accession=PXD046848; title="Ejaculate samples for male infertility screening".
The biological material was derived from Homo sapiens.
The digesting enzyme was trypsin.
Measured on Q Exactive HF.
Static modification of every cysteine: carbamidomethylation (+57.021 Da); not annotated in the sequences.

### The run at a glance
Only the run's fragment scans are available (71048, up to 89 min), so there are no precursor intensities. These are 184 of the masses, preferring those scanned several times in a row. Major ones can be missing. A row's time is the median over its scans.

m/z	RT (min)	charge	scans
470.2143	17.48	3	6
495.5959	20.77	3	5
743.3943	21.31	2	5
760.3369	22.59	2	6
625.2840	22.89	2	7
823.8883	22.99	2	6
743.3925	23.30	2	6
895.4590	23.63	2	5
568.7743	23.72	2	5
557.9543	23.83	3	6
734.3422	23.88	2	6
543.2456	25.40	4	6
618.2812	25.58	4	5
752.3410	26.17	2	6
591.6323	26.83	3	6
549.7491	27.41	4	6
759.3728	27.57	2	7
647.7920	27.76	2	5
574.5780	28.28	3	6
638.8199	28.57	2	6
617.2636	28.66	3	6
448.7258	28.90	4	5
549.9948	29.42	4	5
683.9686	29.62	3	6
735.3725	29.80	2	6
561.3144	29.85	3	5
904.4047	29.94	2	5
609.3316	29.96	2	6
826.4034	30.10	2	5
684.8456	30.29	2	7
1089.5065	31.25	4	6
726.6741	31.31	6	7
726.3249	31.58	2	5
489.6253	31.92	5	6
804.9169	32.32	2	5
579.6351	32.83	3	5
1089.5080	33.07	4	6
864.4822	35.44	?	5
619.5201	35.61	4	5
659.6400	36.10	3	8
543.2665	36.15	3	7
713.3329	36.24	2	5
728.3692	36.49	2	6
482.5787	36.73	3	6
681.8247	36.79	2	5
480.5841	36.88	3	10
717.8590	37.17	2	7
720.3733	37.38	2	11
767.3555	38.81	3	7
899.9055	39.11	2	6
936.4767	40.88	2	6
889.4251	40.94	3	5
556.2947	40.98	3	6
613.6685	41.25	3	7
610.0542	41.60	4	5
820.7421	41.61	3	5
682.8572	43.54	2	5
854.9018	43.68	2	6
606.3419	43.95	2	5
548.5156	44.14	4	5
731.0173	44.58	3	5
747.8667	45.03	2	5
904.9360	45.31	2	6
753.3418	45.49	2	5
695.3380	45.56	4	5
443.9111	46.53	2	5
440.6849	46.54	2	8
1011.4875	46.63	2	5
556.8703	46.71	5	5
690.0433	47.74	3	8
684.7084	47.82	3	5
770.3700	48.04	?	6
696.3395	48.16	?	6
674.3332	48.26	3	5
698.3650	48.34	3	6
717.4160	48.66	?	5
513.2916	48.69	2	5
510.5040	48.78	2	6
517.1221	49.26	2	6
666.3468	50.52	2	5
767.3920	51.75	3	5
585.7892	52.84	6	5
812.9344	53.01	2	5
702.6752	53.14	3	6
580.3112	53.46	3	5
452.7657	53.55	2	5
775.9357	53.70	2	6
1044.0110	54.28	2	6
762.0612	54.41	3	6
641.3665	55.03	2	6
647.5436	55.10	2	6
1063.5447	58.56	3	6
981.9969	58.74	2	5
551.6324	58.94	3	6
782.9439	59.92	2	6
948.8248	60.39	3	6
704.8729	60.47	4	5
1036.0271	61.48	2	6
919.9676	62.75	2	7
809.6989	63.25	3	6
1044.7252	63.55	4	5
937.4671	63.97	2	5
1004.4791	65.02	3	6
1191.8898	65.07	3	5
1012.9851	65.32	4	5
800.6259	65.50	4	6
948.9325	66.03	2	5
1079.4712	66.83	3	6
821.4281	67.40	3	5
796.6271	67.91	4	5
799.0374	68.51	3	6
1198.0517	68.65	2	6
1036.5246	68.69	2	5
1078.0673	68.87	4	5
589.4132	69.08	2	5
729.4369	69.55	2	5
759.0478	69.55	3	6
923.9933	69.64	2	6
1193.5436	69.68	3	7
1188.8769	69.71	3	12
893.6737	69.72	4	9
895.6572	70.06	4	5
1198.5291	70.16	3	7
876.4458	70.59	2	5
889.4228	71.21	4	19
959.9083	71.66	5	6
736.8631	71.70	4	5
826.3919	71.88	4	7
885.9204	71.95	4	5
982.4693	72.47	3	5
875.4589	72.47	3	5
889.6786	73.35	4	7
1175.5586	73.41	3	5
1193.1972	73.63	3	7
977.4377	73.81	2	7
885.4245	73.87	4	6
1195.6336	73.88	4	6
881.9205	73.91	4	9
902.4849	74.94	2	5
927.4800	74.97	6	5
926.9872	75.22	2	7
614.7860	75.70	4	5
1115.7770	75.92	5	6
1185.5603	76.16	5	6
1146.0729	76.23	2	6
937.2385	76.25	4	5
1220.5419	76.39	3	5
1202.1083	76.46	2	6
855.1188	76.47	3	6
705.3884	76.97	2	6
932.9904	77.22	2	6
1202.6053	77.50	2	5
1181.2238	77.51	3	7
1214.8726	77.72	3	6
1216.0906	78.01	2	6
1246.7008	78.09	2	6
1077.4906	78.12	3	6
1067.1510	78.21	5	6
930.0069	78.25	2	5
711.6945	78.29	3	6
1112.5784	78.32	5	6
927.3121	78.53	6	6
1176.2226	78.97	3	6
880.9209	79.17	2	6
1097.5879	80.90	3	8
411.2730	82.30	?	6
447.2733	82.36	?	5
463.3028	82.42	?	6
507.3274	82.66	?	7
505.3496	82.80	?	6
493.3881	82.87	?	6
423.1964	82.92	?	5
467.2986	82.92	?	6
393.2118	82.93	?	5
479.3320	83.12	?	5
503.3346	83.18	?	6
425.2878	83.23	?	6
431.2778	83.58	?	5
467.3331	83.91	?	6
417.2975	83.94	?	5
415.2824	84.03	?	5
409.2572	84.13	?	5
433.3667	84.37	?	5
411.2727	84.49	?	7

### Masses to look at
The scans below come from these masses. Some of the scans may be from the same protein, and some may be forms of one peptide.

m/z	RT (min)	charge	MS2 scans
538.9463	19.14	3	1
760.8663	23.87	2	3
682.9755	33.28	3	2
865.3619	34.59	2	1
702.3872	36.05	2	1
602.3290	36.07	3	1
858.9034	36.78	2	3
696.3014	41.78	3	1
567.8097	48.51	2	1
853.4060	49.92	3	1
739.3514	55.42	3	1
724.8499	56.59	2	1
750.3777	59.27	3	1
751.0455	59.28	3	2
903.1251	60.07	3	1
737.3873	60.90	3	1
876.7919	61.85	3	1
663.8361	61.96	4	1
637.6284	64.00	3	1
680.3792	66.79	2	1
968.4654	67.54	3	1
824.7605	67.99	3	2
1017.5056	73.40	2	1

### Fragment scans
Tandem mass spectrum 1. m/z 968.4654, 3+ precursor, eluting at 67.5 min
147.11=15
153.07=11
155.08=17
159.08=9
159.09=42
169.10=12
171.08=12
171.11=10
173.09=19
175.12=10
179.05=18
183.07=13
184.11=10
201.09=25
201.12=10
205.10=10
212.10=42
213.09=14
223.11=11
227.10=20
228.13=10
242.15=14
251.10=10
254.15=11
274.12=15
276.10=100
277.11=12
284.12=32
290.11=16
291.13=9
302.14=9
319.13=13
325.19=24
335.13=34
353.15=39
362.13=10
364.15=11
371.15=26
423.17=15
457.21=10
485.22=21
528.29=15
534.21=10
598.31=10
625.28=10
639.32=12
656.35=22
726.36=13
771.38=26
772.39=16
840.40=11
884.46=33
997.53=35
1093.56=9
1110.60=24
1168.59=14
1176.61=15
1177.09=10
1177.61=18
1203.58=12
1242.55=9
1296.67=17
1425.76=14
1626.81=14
Marked peaks: 147.11 y1 +K | 528.29 y4 +HML | 656.35 y5 +Q | 771.38 y6 +D | 884.46 y7 +L | 997.53 y8 +L | 1425.76 y11 +EWL | 1626.81 y13 +NS | 1176.61 y19^2 | 201.09 b2 +EA | 302.14 b3 +T | 639.32 y5-NH3 | 183.07 b2-H2O | 284.12 b3-H2O | 371.15 b4-H2O | 173.09 a2 | 325.19 internal PNL | 485.22 internal PNLC | 726.36 internal PNLCLQ | 159.09 imm(W)
Peptide: EATSYPNLCLQNSEWLLLDQHMLK (fairly confident)
From: Carboxylesterase 5A (CES5A, Q6NT32)

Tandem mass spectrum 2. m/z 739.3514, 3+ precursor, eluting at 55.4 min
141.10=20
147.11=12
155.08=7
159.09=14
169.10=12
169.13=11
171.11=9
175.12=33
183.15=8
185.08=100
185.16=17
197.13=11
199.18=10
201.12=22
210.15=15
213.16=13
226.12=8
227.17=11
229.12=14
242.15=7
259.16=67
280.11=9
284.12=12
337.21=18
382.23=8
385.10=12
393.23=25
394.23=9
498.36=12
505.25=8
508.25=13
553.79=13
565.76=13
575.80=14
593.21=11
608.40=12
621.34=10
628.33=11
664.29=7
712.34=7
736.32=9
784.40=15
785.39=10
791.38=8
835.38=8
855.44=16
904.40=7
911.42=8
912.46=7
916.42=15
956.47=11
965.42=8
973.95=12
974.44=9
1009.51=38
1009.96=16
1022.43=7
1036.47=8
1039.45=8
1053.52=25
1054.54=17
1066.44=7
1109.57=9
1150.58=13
Marked peaks: 175.12 y1 +R | 393.23 y3 +FA | 508.25 y4 +D | 621.34 y5 +I | 784.40 y6 +Y | 855.44 y7 +A | 956.47 y8 +T | 1053.52 y9 +P | 1150.58 y10 +P | 575.80 y10^2 | 197.13 b2 +VP | 736.32 b7 | 835.38 b8 +V | 1066.44 b10 +CA | 169.13 a2
Peptide: VPADTEVVCAPPTAYIDFAR with an aluminium ion in place of three protons (+23.958 Da); the site is not settled (fairly confident)
From: Triosephosphate isomerase (TPI1, P60174)

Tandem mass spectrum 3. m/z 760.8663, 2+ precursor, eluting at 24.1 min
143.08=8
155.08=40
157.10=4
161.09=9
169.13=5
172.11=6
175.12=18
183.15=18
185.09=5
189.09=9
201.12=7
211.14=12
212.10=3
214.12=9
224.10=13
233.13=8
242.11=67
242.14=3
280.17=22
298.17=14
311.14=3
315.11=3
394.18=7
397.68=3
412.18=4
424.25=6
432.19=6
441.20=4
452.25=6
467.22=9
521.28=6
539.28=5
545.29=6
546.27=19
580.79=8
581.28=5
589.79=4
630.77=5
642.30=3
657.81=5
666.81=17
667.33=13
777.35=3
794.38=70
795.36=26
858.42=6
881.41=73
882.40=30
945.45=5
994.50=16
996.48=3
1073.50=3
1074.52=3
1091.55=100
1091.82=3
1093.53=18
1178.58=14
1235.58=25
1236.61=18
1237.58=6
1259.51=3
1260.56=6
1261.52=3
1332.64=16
Marked peaks: 175.12 y1 +R | 467.22 y3 +YE | 794.38 y6 +PTE | 881.41 y7 +S | 441.20 y7^2 | 994.50 y8 +L | 1091.55 y9 +P | 546.27 y9^2 | 1178.58 y10 +S | 589.79 y10^2 | 1235.58 y11 +G | 1332.64 y12 +P | 666.81 y12^2 | 189.09 b2 +ST | 777.35 y6-NH3 | 432.19 y7-H2O^2 | 1074.52 y9-NH3 | 580.79 y10-H2O^2 | 581.28 y10-NH3^2 | 657.81 y12-H2O^2 | 412.18 b5-H2O | 161.09 a2 | 155.08 internal PG | 157.10 internal SP-CO | 183.15 internal PL-CO | 185.09 internal SP | 201.12 internal LS | 211.14 internal PL | 224.10 internal PGS-H2O | 242.11 internal PGS | 280.17 internal SPL-H2O | 298.17 internal SPL | 452.25 internal PGSPL | 539.28 internal PGSPLS
Peptide: STPGSPLSPTEYER (confident)
From: Acrosin-binding protein (ACRBP, Q8NEB7)

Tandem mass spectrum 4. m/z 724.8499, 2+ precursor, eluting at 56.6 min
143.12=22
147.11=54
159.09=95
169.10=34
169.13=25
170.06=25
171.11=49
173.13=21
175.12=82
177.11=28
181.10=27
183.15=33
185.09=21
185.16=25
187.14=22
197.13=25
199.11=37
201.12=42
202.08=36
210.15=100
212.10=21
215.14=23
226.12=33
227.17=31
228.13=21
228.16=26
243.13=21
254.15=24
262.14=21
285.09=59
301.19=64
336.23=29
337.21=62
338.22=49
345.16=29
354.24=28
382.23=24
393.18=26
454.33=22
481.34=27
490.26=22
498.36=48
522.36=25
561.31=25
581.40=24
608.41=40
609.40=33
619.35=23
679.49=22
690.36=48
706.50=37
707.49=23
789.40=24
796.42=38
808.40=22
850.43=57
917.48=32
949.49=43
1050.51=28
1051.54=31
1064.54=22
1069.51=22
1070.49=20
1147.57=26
Marked peaks: 147.11 y1 +K | 262.14 y2 +D | 393.18 y3 +M | 619.35 y5 +LL | 850.43 y7 +CA | 949.49 y8 +V | 1050.51 y9 +T | 1147.57 y10 +P | 159.09 imm(W)
Peptide: WDPTVCALLMDK (confident)
From: Glutathione S-transferase omega-2 (GSTO2, Q9H4Y5)

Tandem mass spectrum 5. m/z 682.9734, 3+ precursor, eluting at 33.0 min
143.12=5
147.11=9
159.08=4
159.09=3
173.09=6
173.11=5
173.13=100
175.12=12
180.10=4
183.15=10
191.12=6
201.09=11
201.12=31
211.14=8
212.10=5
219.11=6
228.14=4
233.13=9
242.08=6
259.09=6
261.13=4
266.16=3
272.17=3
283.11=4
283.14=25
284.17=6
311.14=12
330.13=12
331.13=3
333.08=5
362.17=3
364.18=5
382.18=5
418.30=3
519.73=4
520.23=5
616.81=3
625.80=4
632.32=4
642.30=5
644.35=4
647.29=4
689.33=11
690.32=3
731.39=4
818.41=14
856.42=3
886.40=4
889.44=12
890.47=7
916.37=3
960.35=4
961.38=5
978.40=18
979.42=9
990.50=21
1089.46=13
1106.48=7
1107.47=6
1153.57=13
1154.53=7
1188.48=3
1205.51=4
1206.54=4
Marked peaks: none
Peptide: none found

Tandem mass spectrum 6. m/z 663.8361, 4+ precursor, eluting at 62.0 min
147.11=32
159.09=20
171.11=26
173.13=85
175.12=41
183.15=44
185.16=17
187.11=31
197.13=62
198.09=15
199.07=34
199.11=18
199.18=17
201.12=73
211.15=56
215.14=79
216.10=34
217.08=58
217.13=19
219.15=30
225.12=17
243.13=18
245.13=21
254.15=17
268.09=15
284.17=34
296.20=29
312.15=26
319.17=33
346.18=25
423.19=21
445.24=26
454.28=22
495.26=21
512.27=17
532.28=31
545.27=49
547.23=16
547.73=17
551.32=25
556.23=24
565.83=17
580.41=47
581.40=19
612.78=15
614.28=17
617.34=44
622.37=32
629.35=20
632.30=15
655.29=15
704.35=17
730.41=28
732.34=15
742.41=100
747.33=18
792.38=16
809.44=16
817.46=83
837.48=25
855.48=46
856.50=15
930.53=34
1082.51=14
Marked peaks: none
Peptide: unidentified

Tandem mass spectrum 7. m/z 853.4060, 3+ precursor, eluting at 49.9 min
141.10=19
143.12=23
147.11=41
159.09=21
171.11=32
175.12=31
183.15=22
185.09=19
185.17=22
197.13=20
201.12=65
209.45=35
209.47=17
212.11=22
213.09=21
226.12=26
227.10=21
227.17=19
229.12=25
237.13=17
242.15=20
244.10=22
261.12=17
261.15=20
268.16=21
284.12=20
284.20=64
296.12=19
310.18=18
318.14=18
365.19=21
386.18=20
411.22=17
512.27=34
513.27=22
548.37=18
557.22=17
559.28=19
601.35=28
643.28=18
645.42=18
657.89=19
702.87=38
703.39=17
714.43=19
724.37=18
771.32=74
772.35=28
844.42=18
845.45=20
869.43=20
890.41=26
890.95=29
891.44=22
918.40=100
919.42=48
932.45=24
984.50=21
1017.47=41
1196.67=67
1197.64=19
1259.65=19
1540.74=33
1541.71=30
Marked peaks: 147.11 y1 +K | 310.18 y2 +Y | 411.22 y3 +T | 512.27 y4 +T | 984.50 y8 | 1540.74 y13 | 365.19 b3 +VHQ | 643.28 b5 +YD | 386.18 b6^2 +Q | 918.40 b7 +F | 1017.47 b8 +V | 890.41 a7 | 557.22 internal PSEEN
Peptide: VHQYDQFVPSEENMDLLTTYK selected as M+1 (fairly confident); VHQYDQFVPSEEN(deam)MDLLTTYK (doubtful)
A deamidated peptide is hard to tell from a heavier isotope of the unmodified one.
From: Stabilizer of axonemal microtubules 1 (SAXO1, Q8IYX7)

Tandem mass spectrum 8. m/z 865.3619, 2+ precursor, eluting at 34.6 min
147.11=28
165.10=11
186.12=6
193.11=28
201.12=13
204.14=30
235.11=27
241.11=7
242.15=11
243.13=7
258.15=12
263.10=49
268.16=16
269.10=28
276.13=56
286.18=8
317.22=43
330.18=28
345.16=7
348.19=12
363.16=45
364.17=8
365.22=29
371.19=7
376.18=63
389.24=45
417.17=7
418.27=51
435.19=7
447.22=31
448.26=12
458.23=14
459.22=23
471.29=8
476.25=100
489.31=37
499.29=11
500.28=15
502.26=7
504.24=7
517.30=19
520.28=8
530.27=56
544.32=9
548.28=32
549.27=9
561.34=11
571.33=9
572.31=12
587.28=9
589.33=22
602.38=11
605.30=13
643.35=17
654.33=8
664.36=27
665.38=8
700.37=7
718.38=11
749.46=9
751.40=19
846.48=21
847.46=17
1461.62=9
Marked peaks: 147.11 y1 +K | 654.33 y5 | 1461.62 y12 | 269.10 b2 +HM | 241.11 a2
Peptide: HMSTCALCDFCSLK (tentative)
From: Acrosin-binding protein (ACRBP, Q8NEB7), if the peptide is right

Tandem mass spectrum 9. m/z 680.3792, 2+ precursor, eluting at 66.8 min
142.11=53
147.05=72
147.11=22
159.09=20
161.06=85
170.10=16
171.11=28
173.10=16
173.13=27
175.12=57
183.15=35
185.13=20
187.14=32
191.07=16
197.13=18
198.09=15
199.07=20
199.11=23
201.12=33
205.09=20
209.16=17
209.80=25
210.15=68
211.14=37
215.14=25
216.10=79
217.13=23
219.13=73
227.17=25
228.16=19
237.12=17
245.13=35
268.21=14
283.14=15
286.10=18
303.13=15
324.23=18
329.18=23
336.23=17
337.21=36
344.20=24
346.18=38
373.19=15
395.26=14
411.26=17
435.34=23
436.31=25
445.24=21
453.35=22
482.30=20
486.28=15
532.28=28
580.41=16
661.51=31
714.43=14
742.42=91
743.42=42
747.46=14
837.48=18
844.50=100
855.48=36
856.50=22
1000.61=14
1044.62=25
Marked peaks: 219.13 y2 +SL | 199.11 b2 +TP | 346.18 b3 +F | 445.24 b4 +V | 532.28 b5 +S | 742.42 b7 +PL | 855.48 b8 +L | 201.12 y2-H2O | 329.18 y3-H2O | 837.48 b8-H2O | 171.11 a2 | 303.13 internal SQS | 324.23 internal PLL | 344.20 internal PFV | 411.26 internal SPLL | 482.30 internal PLLAS
Peptide: TPFVSPLLASQSL (confident)
From: Acrosin-binding protein (ACRBP, Q8NEB7)

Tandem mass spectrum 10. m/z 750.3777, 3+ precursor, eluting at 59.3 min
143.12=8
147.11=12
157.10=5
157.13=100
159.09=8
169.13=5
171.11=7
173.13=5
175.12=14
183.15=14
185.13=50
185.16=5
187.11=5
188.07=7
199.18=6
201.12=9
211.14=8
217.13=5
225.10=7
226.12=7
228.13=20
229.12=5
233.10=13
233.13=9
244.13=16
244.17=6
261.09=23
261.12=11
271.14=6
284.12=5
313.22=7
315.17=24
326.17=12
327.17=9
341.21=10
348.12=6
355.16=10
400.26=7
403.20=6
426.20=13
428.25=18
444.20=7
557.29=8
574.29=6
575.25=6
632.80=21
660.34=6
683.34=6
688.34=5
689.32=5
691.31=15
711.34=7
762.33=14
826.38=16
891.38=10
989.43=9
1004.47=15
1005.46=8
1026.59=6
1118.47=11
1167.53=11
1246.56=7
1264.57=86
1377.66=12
Marked peaks: 147.11 y1 +K | 691.31 y5 | 891.38 y7 +EA | 1004.47 y8 +L | 1167.53 y9 +Y | 1264.57 y10 +P | 632.80 y10^2 | 1377.66 y11 +I | 689.32 y11^2 | 185.13 b2 +AI | 688.34 b7 | 1246.56 y10-H2O | 157.13 a2 | 660.34 a7 | 143.12 internal VA-CO | 157.10 internal GV | 171.11 internal VA | 183.15 internal IP-CO | 211.14 internal IP | 226.12 internal SGV-H2O | 228.13 internal GVA | 233.10 internal ME-CO | 233.13 internal PY-CO | 244.13 internal SGV | 261.09 internal ME | 261.12 internal PY | 315.17 internal SGVA | 348.12 internal MES | 574.29 internal PYLEA | 711.34 internal PYLEAH
Peptide: AIMESGVAIIPYLEAHDYEK (fairly confident)
From: Carboxylesterase 5A (CES5A, Q6NT32)

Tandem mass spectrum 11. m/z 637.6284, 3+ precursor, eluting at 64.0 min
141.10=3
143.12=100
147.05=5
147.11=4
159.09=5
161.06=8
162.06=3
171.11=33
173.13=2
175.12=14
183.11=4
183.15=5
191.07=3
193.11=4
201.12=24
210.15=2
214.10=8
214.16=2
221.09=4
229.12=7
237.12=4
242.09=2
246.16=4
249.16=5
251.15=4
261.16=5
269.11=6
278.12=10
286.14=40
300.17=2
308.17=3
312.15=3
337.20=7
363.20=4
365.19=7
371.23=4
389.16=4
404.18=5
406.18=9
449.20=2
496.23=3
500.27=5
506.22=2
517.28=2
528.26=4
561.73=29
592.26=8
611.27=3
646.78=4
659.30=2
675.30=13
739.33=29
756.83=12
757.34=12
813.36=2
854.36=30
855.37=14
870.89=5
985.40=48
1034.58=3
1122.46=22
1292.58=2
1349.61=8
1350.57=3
Marked peaks: 175.12 y1 +R | 246.16 y2 +A | 406.18 y3 +C | 592.26 y4 +W | 739.33 y5 +F | 854.36 y6 +D | 985.40 y7 +M | 1122.46 y8 +H | 561.73 y8^2 | 1292.58 y10 +GL | 646.78 y10^2 | 1349.61 y11 +G | 675.30 y11^2 | 756.83 y12^2 +Y | 813.36 y13^2 +L | 870.89 y14^2 +D | 171.11 b2 +GL | 286.14 b3 +D | 389.16 y3-NH3 | 143.12 a2 | 201.12 internal LD-CO | 221.09 internal YG | 229.12 internal LD | 251.15 internal LH | 278.12 internal YGG | 308.17 internal GLH | 365.19 internal GGLH | 449.20 internal DLYG | 159.09 imm(W)
Peptide: GLDLYGGLHMDFWCAR (confident)
From: Acrosin-binding protein (ACRBP, Q8NEB7)

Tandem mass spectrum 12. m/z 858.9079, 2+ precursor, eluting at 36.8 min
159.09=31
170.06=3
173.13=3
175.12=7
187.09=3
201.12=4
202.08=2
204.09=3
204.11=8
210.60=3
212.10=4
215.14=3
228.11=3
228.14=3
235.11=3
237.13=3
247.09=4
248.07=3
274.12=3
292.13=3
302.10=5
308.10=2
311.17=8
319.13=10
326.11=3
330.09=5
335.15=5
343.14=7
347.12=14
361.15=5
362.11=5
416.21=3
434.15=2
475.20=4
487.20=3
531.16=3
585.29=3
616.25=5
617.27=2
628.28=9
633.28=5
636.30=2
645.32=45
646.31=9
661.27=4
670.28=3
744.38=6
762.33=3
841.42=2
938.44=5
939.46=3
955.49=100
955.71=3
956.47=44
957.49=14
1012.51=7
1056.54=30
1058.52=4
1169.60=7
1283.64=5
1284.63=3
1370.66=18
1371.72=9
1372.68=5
Marked peaks: 175.12 y1 +R | 335.15 y2 +C | 645.32 y5 +PNV | 744.38 y6 +V | 955.49 y8 +PN | 1056.54 y9 +T | 1169.60 y10 +L | 1283.64 y11 +N | 1370.66 y12 +S | 347.12 b2 +WC | 434.15 b3 +S | 661.27 b5 +NL | 762.33 b6 +T | 416.21 y3-H2O | 628.28 y5-NH3 | 938.44 y8-NH3 | 531.16 b4-NH3 | 319.13 a2 | 633.28 a5 | 202.08 internal SN | 212.10 internal PN | 215.14 internal LT | 248.07 internal CS | 311.17 internal PNV | 362.11 internal CSN | 159.09 imm(W)
Peptide: WCSNLTPNVPNVCR (fairly confident)
From: Sperm acrosome membrane-associated protein 3 (SPACA3, Q8IXA5)

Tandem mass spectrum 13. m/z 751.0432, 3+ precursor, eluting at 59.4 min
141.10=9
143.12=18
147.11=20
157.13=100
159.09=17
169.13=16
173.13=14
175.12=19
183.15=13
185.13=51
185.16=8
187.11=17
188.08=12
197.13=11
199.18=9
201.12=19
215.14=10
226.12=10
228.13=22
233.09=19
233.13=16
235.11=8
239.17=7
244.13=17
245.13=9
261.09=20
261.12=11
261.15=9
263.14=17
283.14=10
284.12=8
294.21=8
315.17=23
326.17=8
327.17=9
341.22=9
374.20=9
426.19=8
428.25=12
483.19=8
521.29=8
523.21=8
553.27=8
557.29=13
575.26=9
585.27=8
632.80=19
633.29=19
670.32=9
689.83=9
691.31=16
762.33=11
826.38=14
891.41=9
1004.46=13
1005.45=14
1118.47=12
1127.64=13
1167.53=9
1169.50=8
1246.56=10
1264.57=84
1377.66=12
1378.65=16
Marked peaks: 147.11 y1 +K | 691.31 y5 | 762.33 y6 +A | 1004.46 y8 +LE | 1167.53 y9 +Y | 1264.57 y10 +P | 632.80 y10^2 | 1377.66 y11 +I | 185.13 b2 +AI | 575.26 y9-H2O^2 | 1246.56 y10-H2O | 670.32 b7-H2O | 157.13 a2 | 226.12 internal SGV-H2O | 228.13 internal GVA | 244.13 internal SGV | 315.17 internal SGVA | 374.20 internal IPY | 633.29 y10^2 13C
Peptide: AIMESGVAIIPYLEAHDYEK selected as M+2 (fairly confident)
From: Carboxylesterase 5A (CES5A, Q6NT32)

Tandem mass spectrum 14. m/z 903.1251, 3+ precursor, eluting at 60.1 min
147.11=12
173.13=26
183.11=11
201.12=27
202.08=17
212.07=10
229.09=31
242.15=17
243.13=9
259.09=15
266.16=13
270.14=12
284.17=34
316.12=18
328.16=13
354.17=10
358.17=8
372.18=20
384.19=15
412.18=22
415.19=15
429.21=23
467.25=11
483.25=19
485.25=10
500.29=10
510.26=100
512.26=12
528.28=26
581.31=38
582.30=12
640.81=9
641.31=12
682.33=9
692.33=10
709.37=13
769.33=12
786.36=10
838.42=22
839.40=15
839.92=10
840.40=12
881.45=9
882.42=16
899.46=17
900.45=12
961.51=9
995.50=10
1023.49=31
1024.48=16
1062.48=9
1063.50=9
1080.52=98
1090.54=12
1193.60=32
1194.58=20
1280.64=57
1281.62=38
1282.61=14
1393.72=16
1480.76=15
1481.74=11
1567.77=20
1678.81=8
Marked peaks: 147.11 y1 +K | 284.17 y2 +H | 510.26 y4 +PE | 581.31 y5 +A | 709.37 y6 +Q | 838.42 y7 +E | 1023.49 y9 +GQ | 1080.52 y10 +G | 1193.60 y11 +L | 1280.64 y12 +S | 640.81 y12^2 | 1393.72 y13 +L | 1480.76 y14 +S | 1567.77 y15 +S | 961.51 y18^2 +LLQ | 1090.54 y20^2 +EE | 201.12 b2 +LS | 429.21 b4 +NN | 528.28 b5 +V | 786.36 b7 +EE | 899.46 b8 +L | 266.16 y2-H2O | 692.33 y6-NH3 | 1062.48 y10-H2O | 1063.50 y10-NH3 | 1678.81 y16-NH3 | 839.40 y16-H2O^2 | 839.92 y16-NH3^2 | 183.11 b2-H2O | 412.18 b4-NH3 | 769.33 b7-NH3 | 881.45 b8-H2O | 882.42 b8-NH3 | 995.50 b9-NH3 | 173.13 a2 | 500.29 a5 | 202.08 internal SN | 229.09 internal NN | 242.15 internal LQ | 243.13 internal EL | 259.09 internal EE | 354.17 internal EEL-H2O | 372.18 internal EEL
Peptide: LSNNVEELLQSSLSLGGQEQAPEHK (confident)
From: Acrosin-binding protein (ACRBP, Q8NEB7)

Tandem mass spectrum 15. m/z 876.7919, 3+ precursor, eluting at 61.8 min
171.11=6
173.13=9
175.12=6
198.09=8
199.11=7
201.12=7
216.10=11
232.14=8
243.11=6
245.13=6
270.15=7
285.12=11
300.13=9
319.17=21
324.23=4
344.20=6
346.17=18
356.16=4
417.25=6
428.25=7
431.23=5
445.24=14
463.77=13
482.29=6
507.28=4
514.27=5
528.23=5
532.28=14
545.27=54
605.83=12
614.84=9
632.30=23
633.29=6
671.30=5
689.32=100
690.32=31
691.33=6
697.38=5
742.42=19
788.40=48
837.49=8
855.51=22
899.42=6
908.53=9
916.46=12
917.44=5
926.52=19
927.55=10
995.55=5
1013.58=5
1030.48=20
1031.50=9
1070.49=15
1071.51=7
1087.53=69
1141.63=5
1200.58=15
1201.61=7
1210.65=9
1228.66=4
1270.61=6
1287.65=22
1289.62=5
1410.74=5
Compared with scan 9, this peptide measures about 1268.61 Da heavier. The peaks in common include scan 9's b2, b3, b4, b5 and b7.
Marked peaks: 175.12 y1 +R | 232.14 y2 +G | 319.17 y3 +S | 545.27 y5 +PE | 632.30 y6 +S | 689.32 y7 +G | 788.40 y8 +V | 916.46 y9 +Q | 1030.48 y10 +N | 1087.53 y11 +G | 1200.58 y12 +I | 1287.65 y13 +S | 199.11 b2 +TP | 346.17 b3 +F | 445.24 b4 +V | 532.28 b5 +S | 742.42 b7 +PL | 855.51 b8 +L | 926.52 b9 +A | 1013.58 b10 +S | 1141.63 b11 +Q | 1228.66 b12 +S | 216.10 y4-NH3^2 | 528.23 y5-NH3 | 671.30 y7-H2O | 899.42 y9-NH3 | 1070.49 y11-NH3 | 1270.61 y13-NH3 | 514.27 b5-H2O | 837.49 b8-H2O | 908.53 b9-H2O | 995.55 b10-H2O | 1210.65 b12-H2O | 1410.74 b14-H2O | 171.11 a2 | 417.25 a4 | 173.13 internal SL-CO | 201.12 internal SL | 243.11 internal NQ | 245.13 internal PF | 300.13 internal GNQ | 344.20 internal PFV | 431.23 internal PFVS
Peptide: TPFVSPLLASQSLSIGNQVGSPESGR (confident)
From: Acrosin-binding protein (ACRBP, Q8NEB7)

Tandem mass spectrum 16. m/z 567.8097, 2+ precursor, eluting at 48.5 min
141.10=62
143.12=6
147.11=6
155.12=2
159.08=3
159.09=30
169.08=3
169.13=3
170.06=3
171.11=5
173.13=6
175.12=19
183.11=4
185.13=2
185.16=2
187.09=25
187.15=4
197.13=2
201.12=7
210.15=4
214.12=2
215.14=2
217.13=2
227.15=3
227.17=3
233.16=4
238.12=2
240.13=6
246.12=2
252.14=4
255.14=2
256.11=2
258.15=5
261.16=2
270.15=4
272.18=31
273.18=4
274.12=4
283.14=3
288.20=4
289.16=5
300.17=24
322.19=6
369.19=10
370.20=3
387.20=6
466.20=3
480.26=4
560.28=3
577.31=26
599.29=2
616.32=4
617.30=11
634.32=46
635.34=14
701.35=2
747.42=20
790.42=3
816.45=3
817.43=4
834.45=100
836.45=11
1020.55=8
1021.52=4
Marked peaks: 175.12 y1 +R | 322.19 y2 +F | 480.26 y4 +GT | 577.31 y5 +P | 289.16 y5^2 | 634.32 y6 +G | 747.42 y7 +L | 834.45 y8 +S | 1020.55 y9 +W | 300.17 b2 +LW | 387.20 b3 +S | 560.28 y5-NH3 | 616.32 y6-H2O | 617.30 y6-NH3 | 816.45 y8-H2O | 817.43 y8-NH3 | 369.19 b3-H2O | 272.18 a2 | 143.12 internal LG-CO | 159.08 internal GT | 171.11 internal LG | 173.13 internal SL-CO | 183.11 internal SL-H2O | 201.12 internal SL | 240.13 internal SLG-H2O | 246.12 internal WS-CO | 256.11 internal WS-H2O | 258.15 internal SLG | 274.12 internal WS | 159.09 imm(W)
Peptide: LWSLGPGTFR selected as M+1 (confident)
From: Reticulon-4 receptor-like 1 (RTN4RL1, Q86UN2)

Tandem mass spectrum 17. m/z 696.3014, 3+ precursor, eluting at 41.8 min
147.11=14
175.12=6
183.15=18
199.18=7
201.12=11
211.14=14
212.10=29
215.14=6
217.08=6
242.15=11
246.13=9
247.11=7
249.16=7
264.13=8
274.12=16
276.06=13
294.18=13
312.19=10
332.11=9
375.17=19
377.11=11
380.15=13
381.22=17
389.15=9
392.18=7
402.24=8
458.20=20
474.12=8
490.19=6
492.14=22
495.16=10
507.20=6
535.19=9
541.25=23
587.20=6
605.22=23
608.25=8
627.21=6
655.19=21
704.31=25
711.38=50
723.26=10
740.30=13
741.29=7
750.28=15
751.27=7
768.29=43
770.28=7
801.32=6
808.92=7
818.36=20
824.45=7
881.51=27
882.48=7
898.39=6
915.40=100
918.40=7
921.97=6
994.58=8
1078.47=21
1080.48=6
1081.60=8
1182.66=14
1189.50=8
Marked peaks: 147.11 y1 +K | 294.18 y2 +F | 381.22 y3 +S | 541.25 y4 +C | 704.31 y5 +Y | 818.36 y6 +N | 915.40 y7 +P | 458.20 y7^2 | 1078.47 y8 +Y | 274.12 b2 +IC | 389.15 b3 +D | 490.19 b4 +T | 605.22 b5 +D | 768.29 b6 +Y | 801.32 y6-NH3 | 898.39 y7-NH3 | 1189.50 y9-NH3 | 587.20 b5-H2O | 750.28 b6-H2O | 246.13 a2 | 212.10 internal PN | 217.08 internal DT | 242.15 internal IQ | 276.06 internal CD | 375.17 internal YPN | 377.11 internal CDT | 380.15 internal TDY | 392.18 internal DYI | 492.14 internal CDTD
Peptide: ICDTDYIQYPNYCSFK (confident)
From: Acrosin-binding protein (ACRBP, Q8NEB7)

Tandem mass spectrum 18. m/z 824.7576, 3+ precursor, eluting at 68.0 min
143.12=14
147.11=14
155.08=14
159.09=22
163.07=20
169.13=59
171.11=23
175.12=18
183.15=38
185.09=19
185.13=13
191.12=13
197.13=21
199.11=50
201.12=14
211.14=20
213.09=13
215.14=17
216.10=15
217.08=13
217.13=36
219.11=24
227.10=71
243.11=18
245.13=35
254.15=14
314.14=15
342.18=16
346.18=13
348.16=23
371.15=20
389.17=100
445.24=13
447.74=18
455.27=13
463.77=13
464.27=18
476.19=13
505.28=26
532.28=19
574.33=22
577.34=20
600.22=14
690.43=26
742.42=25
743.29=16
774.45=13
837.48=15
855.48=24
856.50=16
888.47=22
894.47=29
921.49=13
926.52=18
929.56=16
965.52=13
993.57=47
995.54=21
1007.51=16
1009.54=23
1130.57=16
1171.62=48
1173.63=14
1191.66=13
Compared with scan 15, this peptide measures about 156.10 Da lighter. Shared peaks include scan 15's b2, b3, b4, b5, b7 and b9. Shifted by that mass: scan 15's y3 to 163.07 (y2 here), y5 to 389.17 (y4 here), y6 to 476.19 (y5 here).
Marked peaks: 163.07 y2 +SG | 389.17 y4 +PE | 476.19 y5 +S | 199.11 b2 +TP | 346.18 b3 +F | 445.24 b4 +V | 532.28 b5 +S | 742.42 b7 +PL | 855.48 b8 +L | 926.52 b9 +A | 371.15 y4-H2O | 837.48 b8-H2O | 995.54 b10-H2O | 171.11 a2 | 314.14 internal SPE | 342.18 internal NQV
Peptide: TPFVSPLLASQSLSIGNQVGSPESG (fairly confident)
From: Acrosin-binding protein (ACRBP, Q8NEB7)

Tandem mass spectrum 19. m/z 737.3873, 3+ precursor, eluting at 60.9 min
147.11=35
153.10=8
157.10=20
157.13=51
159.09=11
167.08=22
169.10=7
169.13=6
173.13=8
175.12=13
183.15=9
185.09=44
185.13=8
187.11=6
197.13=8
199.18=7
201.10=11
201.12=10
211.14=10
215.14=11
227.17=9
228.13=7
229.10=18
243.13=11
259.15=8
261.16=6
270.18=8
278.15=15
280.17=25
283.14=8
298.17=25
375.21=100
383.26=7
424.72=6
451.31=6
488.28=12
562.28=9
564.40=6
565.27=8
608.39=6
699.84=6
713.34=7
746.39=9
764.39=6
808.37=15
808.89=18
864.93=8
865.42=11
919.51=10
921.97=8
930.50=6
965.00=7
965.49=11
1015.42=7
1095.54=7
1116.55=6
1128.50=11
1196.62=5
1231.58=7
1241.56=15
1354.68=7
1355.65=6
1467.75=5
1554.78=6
Marked peaks: 147.11 y1 +K | 278.15 y2 +M | 375.21 y3 +P | 488.28 y4 +L | 965.49 y8 | 1231.58 y10 +HE | 808.37 y14^2 | 864.93 y15^2 +I | 965.00 y17^2 +SI | 185.13 b2 +AI | 157.13 a2 | 270.18 internal IGV | 280.17 internal IPS-H2O | 298.17 internal IPS
Peptide: AIPSIIGVNNHECGFLLPMK (confident)
From: Carboxylesterase 5A (CES5A, Q6NT32)

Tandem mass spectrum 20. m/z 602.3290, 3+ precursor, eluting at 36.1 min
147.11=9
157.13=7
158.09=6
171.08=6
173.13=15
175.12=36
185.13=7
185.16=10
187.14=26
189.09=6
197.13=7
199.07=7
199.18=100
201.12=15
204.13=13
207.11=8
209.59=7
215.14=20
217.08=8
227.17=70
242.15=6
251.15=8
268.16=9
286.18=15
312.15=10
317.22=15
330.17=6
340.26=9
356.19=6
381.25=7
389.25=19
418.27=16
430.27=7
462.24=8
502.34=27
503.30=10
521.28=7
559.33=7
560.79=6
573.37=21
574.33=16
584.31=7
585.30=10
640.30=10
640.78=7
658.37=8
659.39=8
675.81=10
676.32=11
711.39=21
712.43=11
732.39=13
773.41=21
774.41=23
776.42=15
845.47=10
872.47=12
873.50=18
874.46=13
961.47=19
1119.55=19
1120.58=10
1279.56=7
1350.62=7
Marked peaks: 175.12 y1 +R | 961.47 y9 | 845.47 y15^2 | 1120.58 b9 | 560.79 b9^2 | 158.09 y1-NH3 | 201.12 a2
Peptide: DLKVLM(ox)KEM(ox)APLGATR (fairly confident)
From: Zinc finger and SCAN domain-containing protein 32 (ZSCAN32, Q9NX65)

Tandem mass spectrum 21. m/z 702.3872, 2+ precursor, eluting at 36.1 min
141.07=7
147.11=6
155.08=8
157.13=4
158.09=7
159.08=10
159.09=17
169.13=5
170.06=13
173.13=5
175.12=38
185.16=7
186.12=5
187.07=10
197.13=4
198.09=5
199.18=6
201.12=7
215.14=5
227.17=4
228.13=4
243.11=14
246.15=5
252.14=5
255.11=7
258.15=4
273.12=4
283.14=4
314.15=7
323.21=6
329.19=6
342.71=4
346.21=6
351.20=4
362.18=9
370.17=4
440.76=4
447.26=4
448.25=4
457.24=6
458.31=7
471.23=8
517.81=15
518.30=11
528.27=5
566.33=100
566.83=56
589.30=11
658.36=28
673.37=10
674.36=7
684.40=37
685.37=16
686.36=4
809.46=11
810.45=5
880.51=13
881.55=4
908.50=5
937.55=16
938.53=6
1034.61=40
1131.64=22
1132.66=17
Marked peaks: 175.12 y1 +R | 458.31 y4 +GLI | 684.40 y6 +PE | 880.51 y8 +PV | 440.76 y8^2 | 937.55 y9 +G | 1034.61 y10 +P | 517.81 y10^2 | 1131.64 y11 +P | 566.33 y11^2 | 273.12 b3 +GSQ | 370.17 b4 +P | 158.09 y1-NH3 | 255.11 b3-H2O | 155.08 internal PG | 159.08 internal EG-CO | 169.13 internal PV-CO | 187.07 internal EG | 197.13 internal PV | 199.18 internal LI-CO | 227.17 internal LI | 252.14 internal PPG | 351.20 internal PGPV
Peptide: GSQPPGPVPEGLIR (confident)
From: Glutathione S-transferase omega-2 (GSTO2, Q9H4Y5)

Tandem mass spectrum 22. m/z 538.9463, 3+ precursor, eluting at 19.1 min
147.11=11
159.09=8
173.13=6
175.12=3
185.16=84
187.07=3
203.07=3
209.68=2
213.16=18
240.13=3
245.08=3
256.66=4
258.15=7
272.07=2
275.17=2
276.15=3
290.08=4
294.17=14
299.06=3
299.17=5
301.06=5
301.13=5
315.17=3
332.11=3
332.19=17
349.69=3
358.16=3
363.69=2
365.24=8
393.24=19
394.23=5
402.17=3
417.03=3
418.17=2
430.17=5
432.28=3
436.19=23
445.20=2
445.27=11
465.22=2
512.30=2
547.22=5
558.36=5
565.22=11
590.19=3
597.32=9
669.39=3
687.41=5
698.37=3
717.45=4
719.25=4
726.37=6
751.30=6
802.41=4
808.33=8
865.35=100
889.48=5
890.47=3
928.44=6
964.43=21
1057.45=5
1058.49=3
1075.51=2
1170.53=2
Marked peaks: 147.11 y1 +K | 275.17 y2 +Q | 332.19 y3 +G | 445.27 y4 +I | 558.36 y5 +L | 687.41 y6 +E | 889.48 y8 +SD | 1075.51 y10 +GE | 294.17 b2 +RH | 393.24 b3 +V | 597.32 b5 +FG | 299.17 b5^2 | 726.37 b6 +E | 363.69 b6^2 | 928.44 b8 +SD | 1057.45 b9 +E | 258.15 y2-NH3 | 315.17 y3-NH3 | 669.39 y6-H2O | 1058.49 y10-NH3 | 276.15 b2-H2O | 365.24 a3 | 698.37 a6 | 332.11 internal ESD | 358.16 internal DEL
Peptide: RHVFGESDELIGQK (confident)
From: Triosephosphate isomerase (TPI1, P60174)
Probable co-eluting peptide: IVGGWECEK (2+, m/z 539.26): 213.16 b2 | 436.19 y3 | 565.22 y4 | 808.33 y6 | 865.35 y7

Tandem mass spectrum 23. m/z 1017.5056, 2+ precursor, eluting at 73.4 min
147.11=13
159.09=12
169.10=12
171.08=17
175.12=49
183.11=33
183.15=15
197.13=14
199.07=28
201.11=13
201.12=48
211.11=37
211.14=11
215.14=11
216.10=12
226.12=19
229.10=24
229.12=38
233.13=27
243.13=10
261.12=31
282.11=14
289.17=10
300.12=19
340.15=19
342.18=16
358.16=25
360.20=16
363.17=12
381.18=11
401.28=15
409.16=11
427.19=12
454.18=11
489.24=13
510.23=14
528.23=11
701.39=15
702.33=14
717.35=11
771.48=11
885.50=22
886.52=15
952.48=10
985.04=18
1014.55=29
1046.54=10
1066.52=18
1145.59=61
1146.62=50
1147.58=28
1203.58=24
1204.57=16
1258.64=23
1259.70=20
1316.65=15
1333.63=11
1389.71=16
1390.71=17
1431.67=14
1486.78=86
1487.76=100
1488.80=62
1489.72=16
Marked peaks: 175.12 y1 +R | 401.28 y3 +LI | 771.48 y6 +IQE | 885.50 y7 +N | 1014.55 y8 +E | 1145.59 y9 +M | 1389.71 y11 +MI | 1486.78 y12 +P | 358.16 b3 +EVE | 211.11 b2-H2O | 340.15 b3-H2O | 427.19 b4-H2O | 528.23 b5-H2O | 201.12 a2 | 342.18 internal PMI | 1390.71 y11 13C
Peptide: EVESTPMIMENIQELIR selected as M+2 (confident)
From: Acrosin-binding protein (ACRBP, Q8NEB7)

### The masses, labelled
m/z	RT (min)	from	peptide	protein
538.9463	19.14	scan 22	RHVFGESDELIGQK	TPI1
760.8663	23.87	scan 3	STPGSPLSPTEYER	ACRBP
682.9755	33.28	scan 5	no label	-
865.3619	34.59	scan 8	HMSTCALCDFCSLK (uncertain)	ACRBP, if the peptide is right
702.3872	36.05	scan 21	GSQPPGPVPEGLIR	GSTO2
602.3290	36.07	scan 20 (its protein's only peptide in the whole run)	DLKVLM(ox)KEM(ox)APLGATR	ZSCAN32 (rests on one peptide)
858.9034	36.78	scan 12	WCSNLTPNVPNVCR	SPACA3
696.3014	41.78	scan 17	ICDTDYIQYPNYCSFK	ACRBP
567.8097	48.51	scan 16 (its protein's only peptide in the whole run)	LWSLGPGTFR selected as M+1	RTN4RL1 (rests on one peptide)
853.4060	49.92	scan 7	VHQYDQFVPSEENMDLLTTYK selected as M+1	SAXO1
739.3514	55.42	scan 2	VPADTEVVCAPPTAYIDFAR + an aluminium ion in place of three protons (+23.958 Da) (site open)	TPI1
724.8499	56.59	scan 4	WDPTVCALLMDK	GSTO2
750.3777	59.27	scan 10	AIMESGVAIIPYLEAHDYEK	CES5A
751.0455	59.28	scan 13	AIMESGVAIIPYLEAHDYEK selected as M+2	CES5A
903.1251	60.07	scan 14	LSNNVEELLQSSLSLGGQEQAPEHK	ACRBP
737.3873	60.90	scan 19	AIPSIIGVNNHECGFLLPMK	CES5A
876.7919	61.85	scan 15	TPFVSPLLASQSLSIGNQVGSPESGR	ACRBP
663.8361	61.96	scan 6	no label	-
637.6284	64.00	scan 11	GLDLYGGLHMDFWCAR	ACRBP
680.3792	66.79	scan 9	TPFVSPLLASQSL	ACRBP
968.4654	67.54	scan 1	EATSYPNLCLQNSEWLLLDQHMLK	CES5A
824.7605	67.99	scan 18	TPFVSPLLASQSLSIGNQVGSPESG	ACRBP
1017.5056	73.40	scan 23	EVESTPMIMENIQELIR selected as M+2	ACRBP

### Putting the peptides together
- Scans 1, 10, 13 and 19: 3 peptides of Carboxylesterase 5A (CES5A, Q6NT32). These scans cover residues 86-109, 248-267 and 334-353 of its 575 residues.
- Scans 2 and 22: 2 peptides of Triosephosphate isomerase (TPI1, P60174). These scans cover residues 34-53 and 100-113 of its 249 residues.
- Scans 3, 9, 11, 14, 15, 17, 18 and 23: 8 peptides of Acrosin-binding protein (ACRBP, Q8NEB7). These scans cover residues 32-45, 172-196, 274-290, 402-427, 430-445 and 476-491 of its 543 residues. Scan 8 may belong here too.
- Scans 4 and 21: 2 peptides of Glutathione S-transferase omega-2 (GSTO2, Q9H4Y5). These scans cover residues 12-25 and 209-220 of its 243 residues.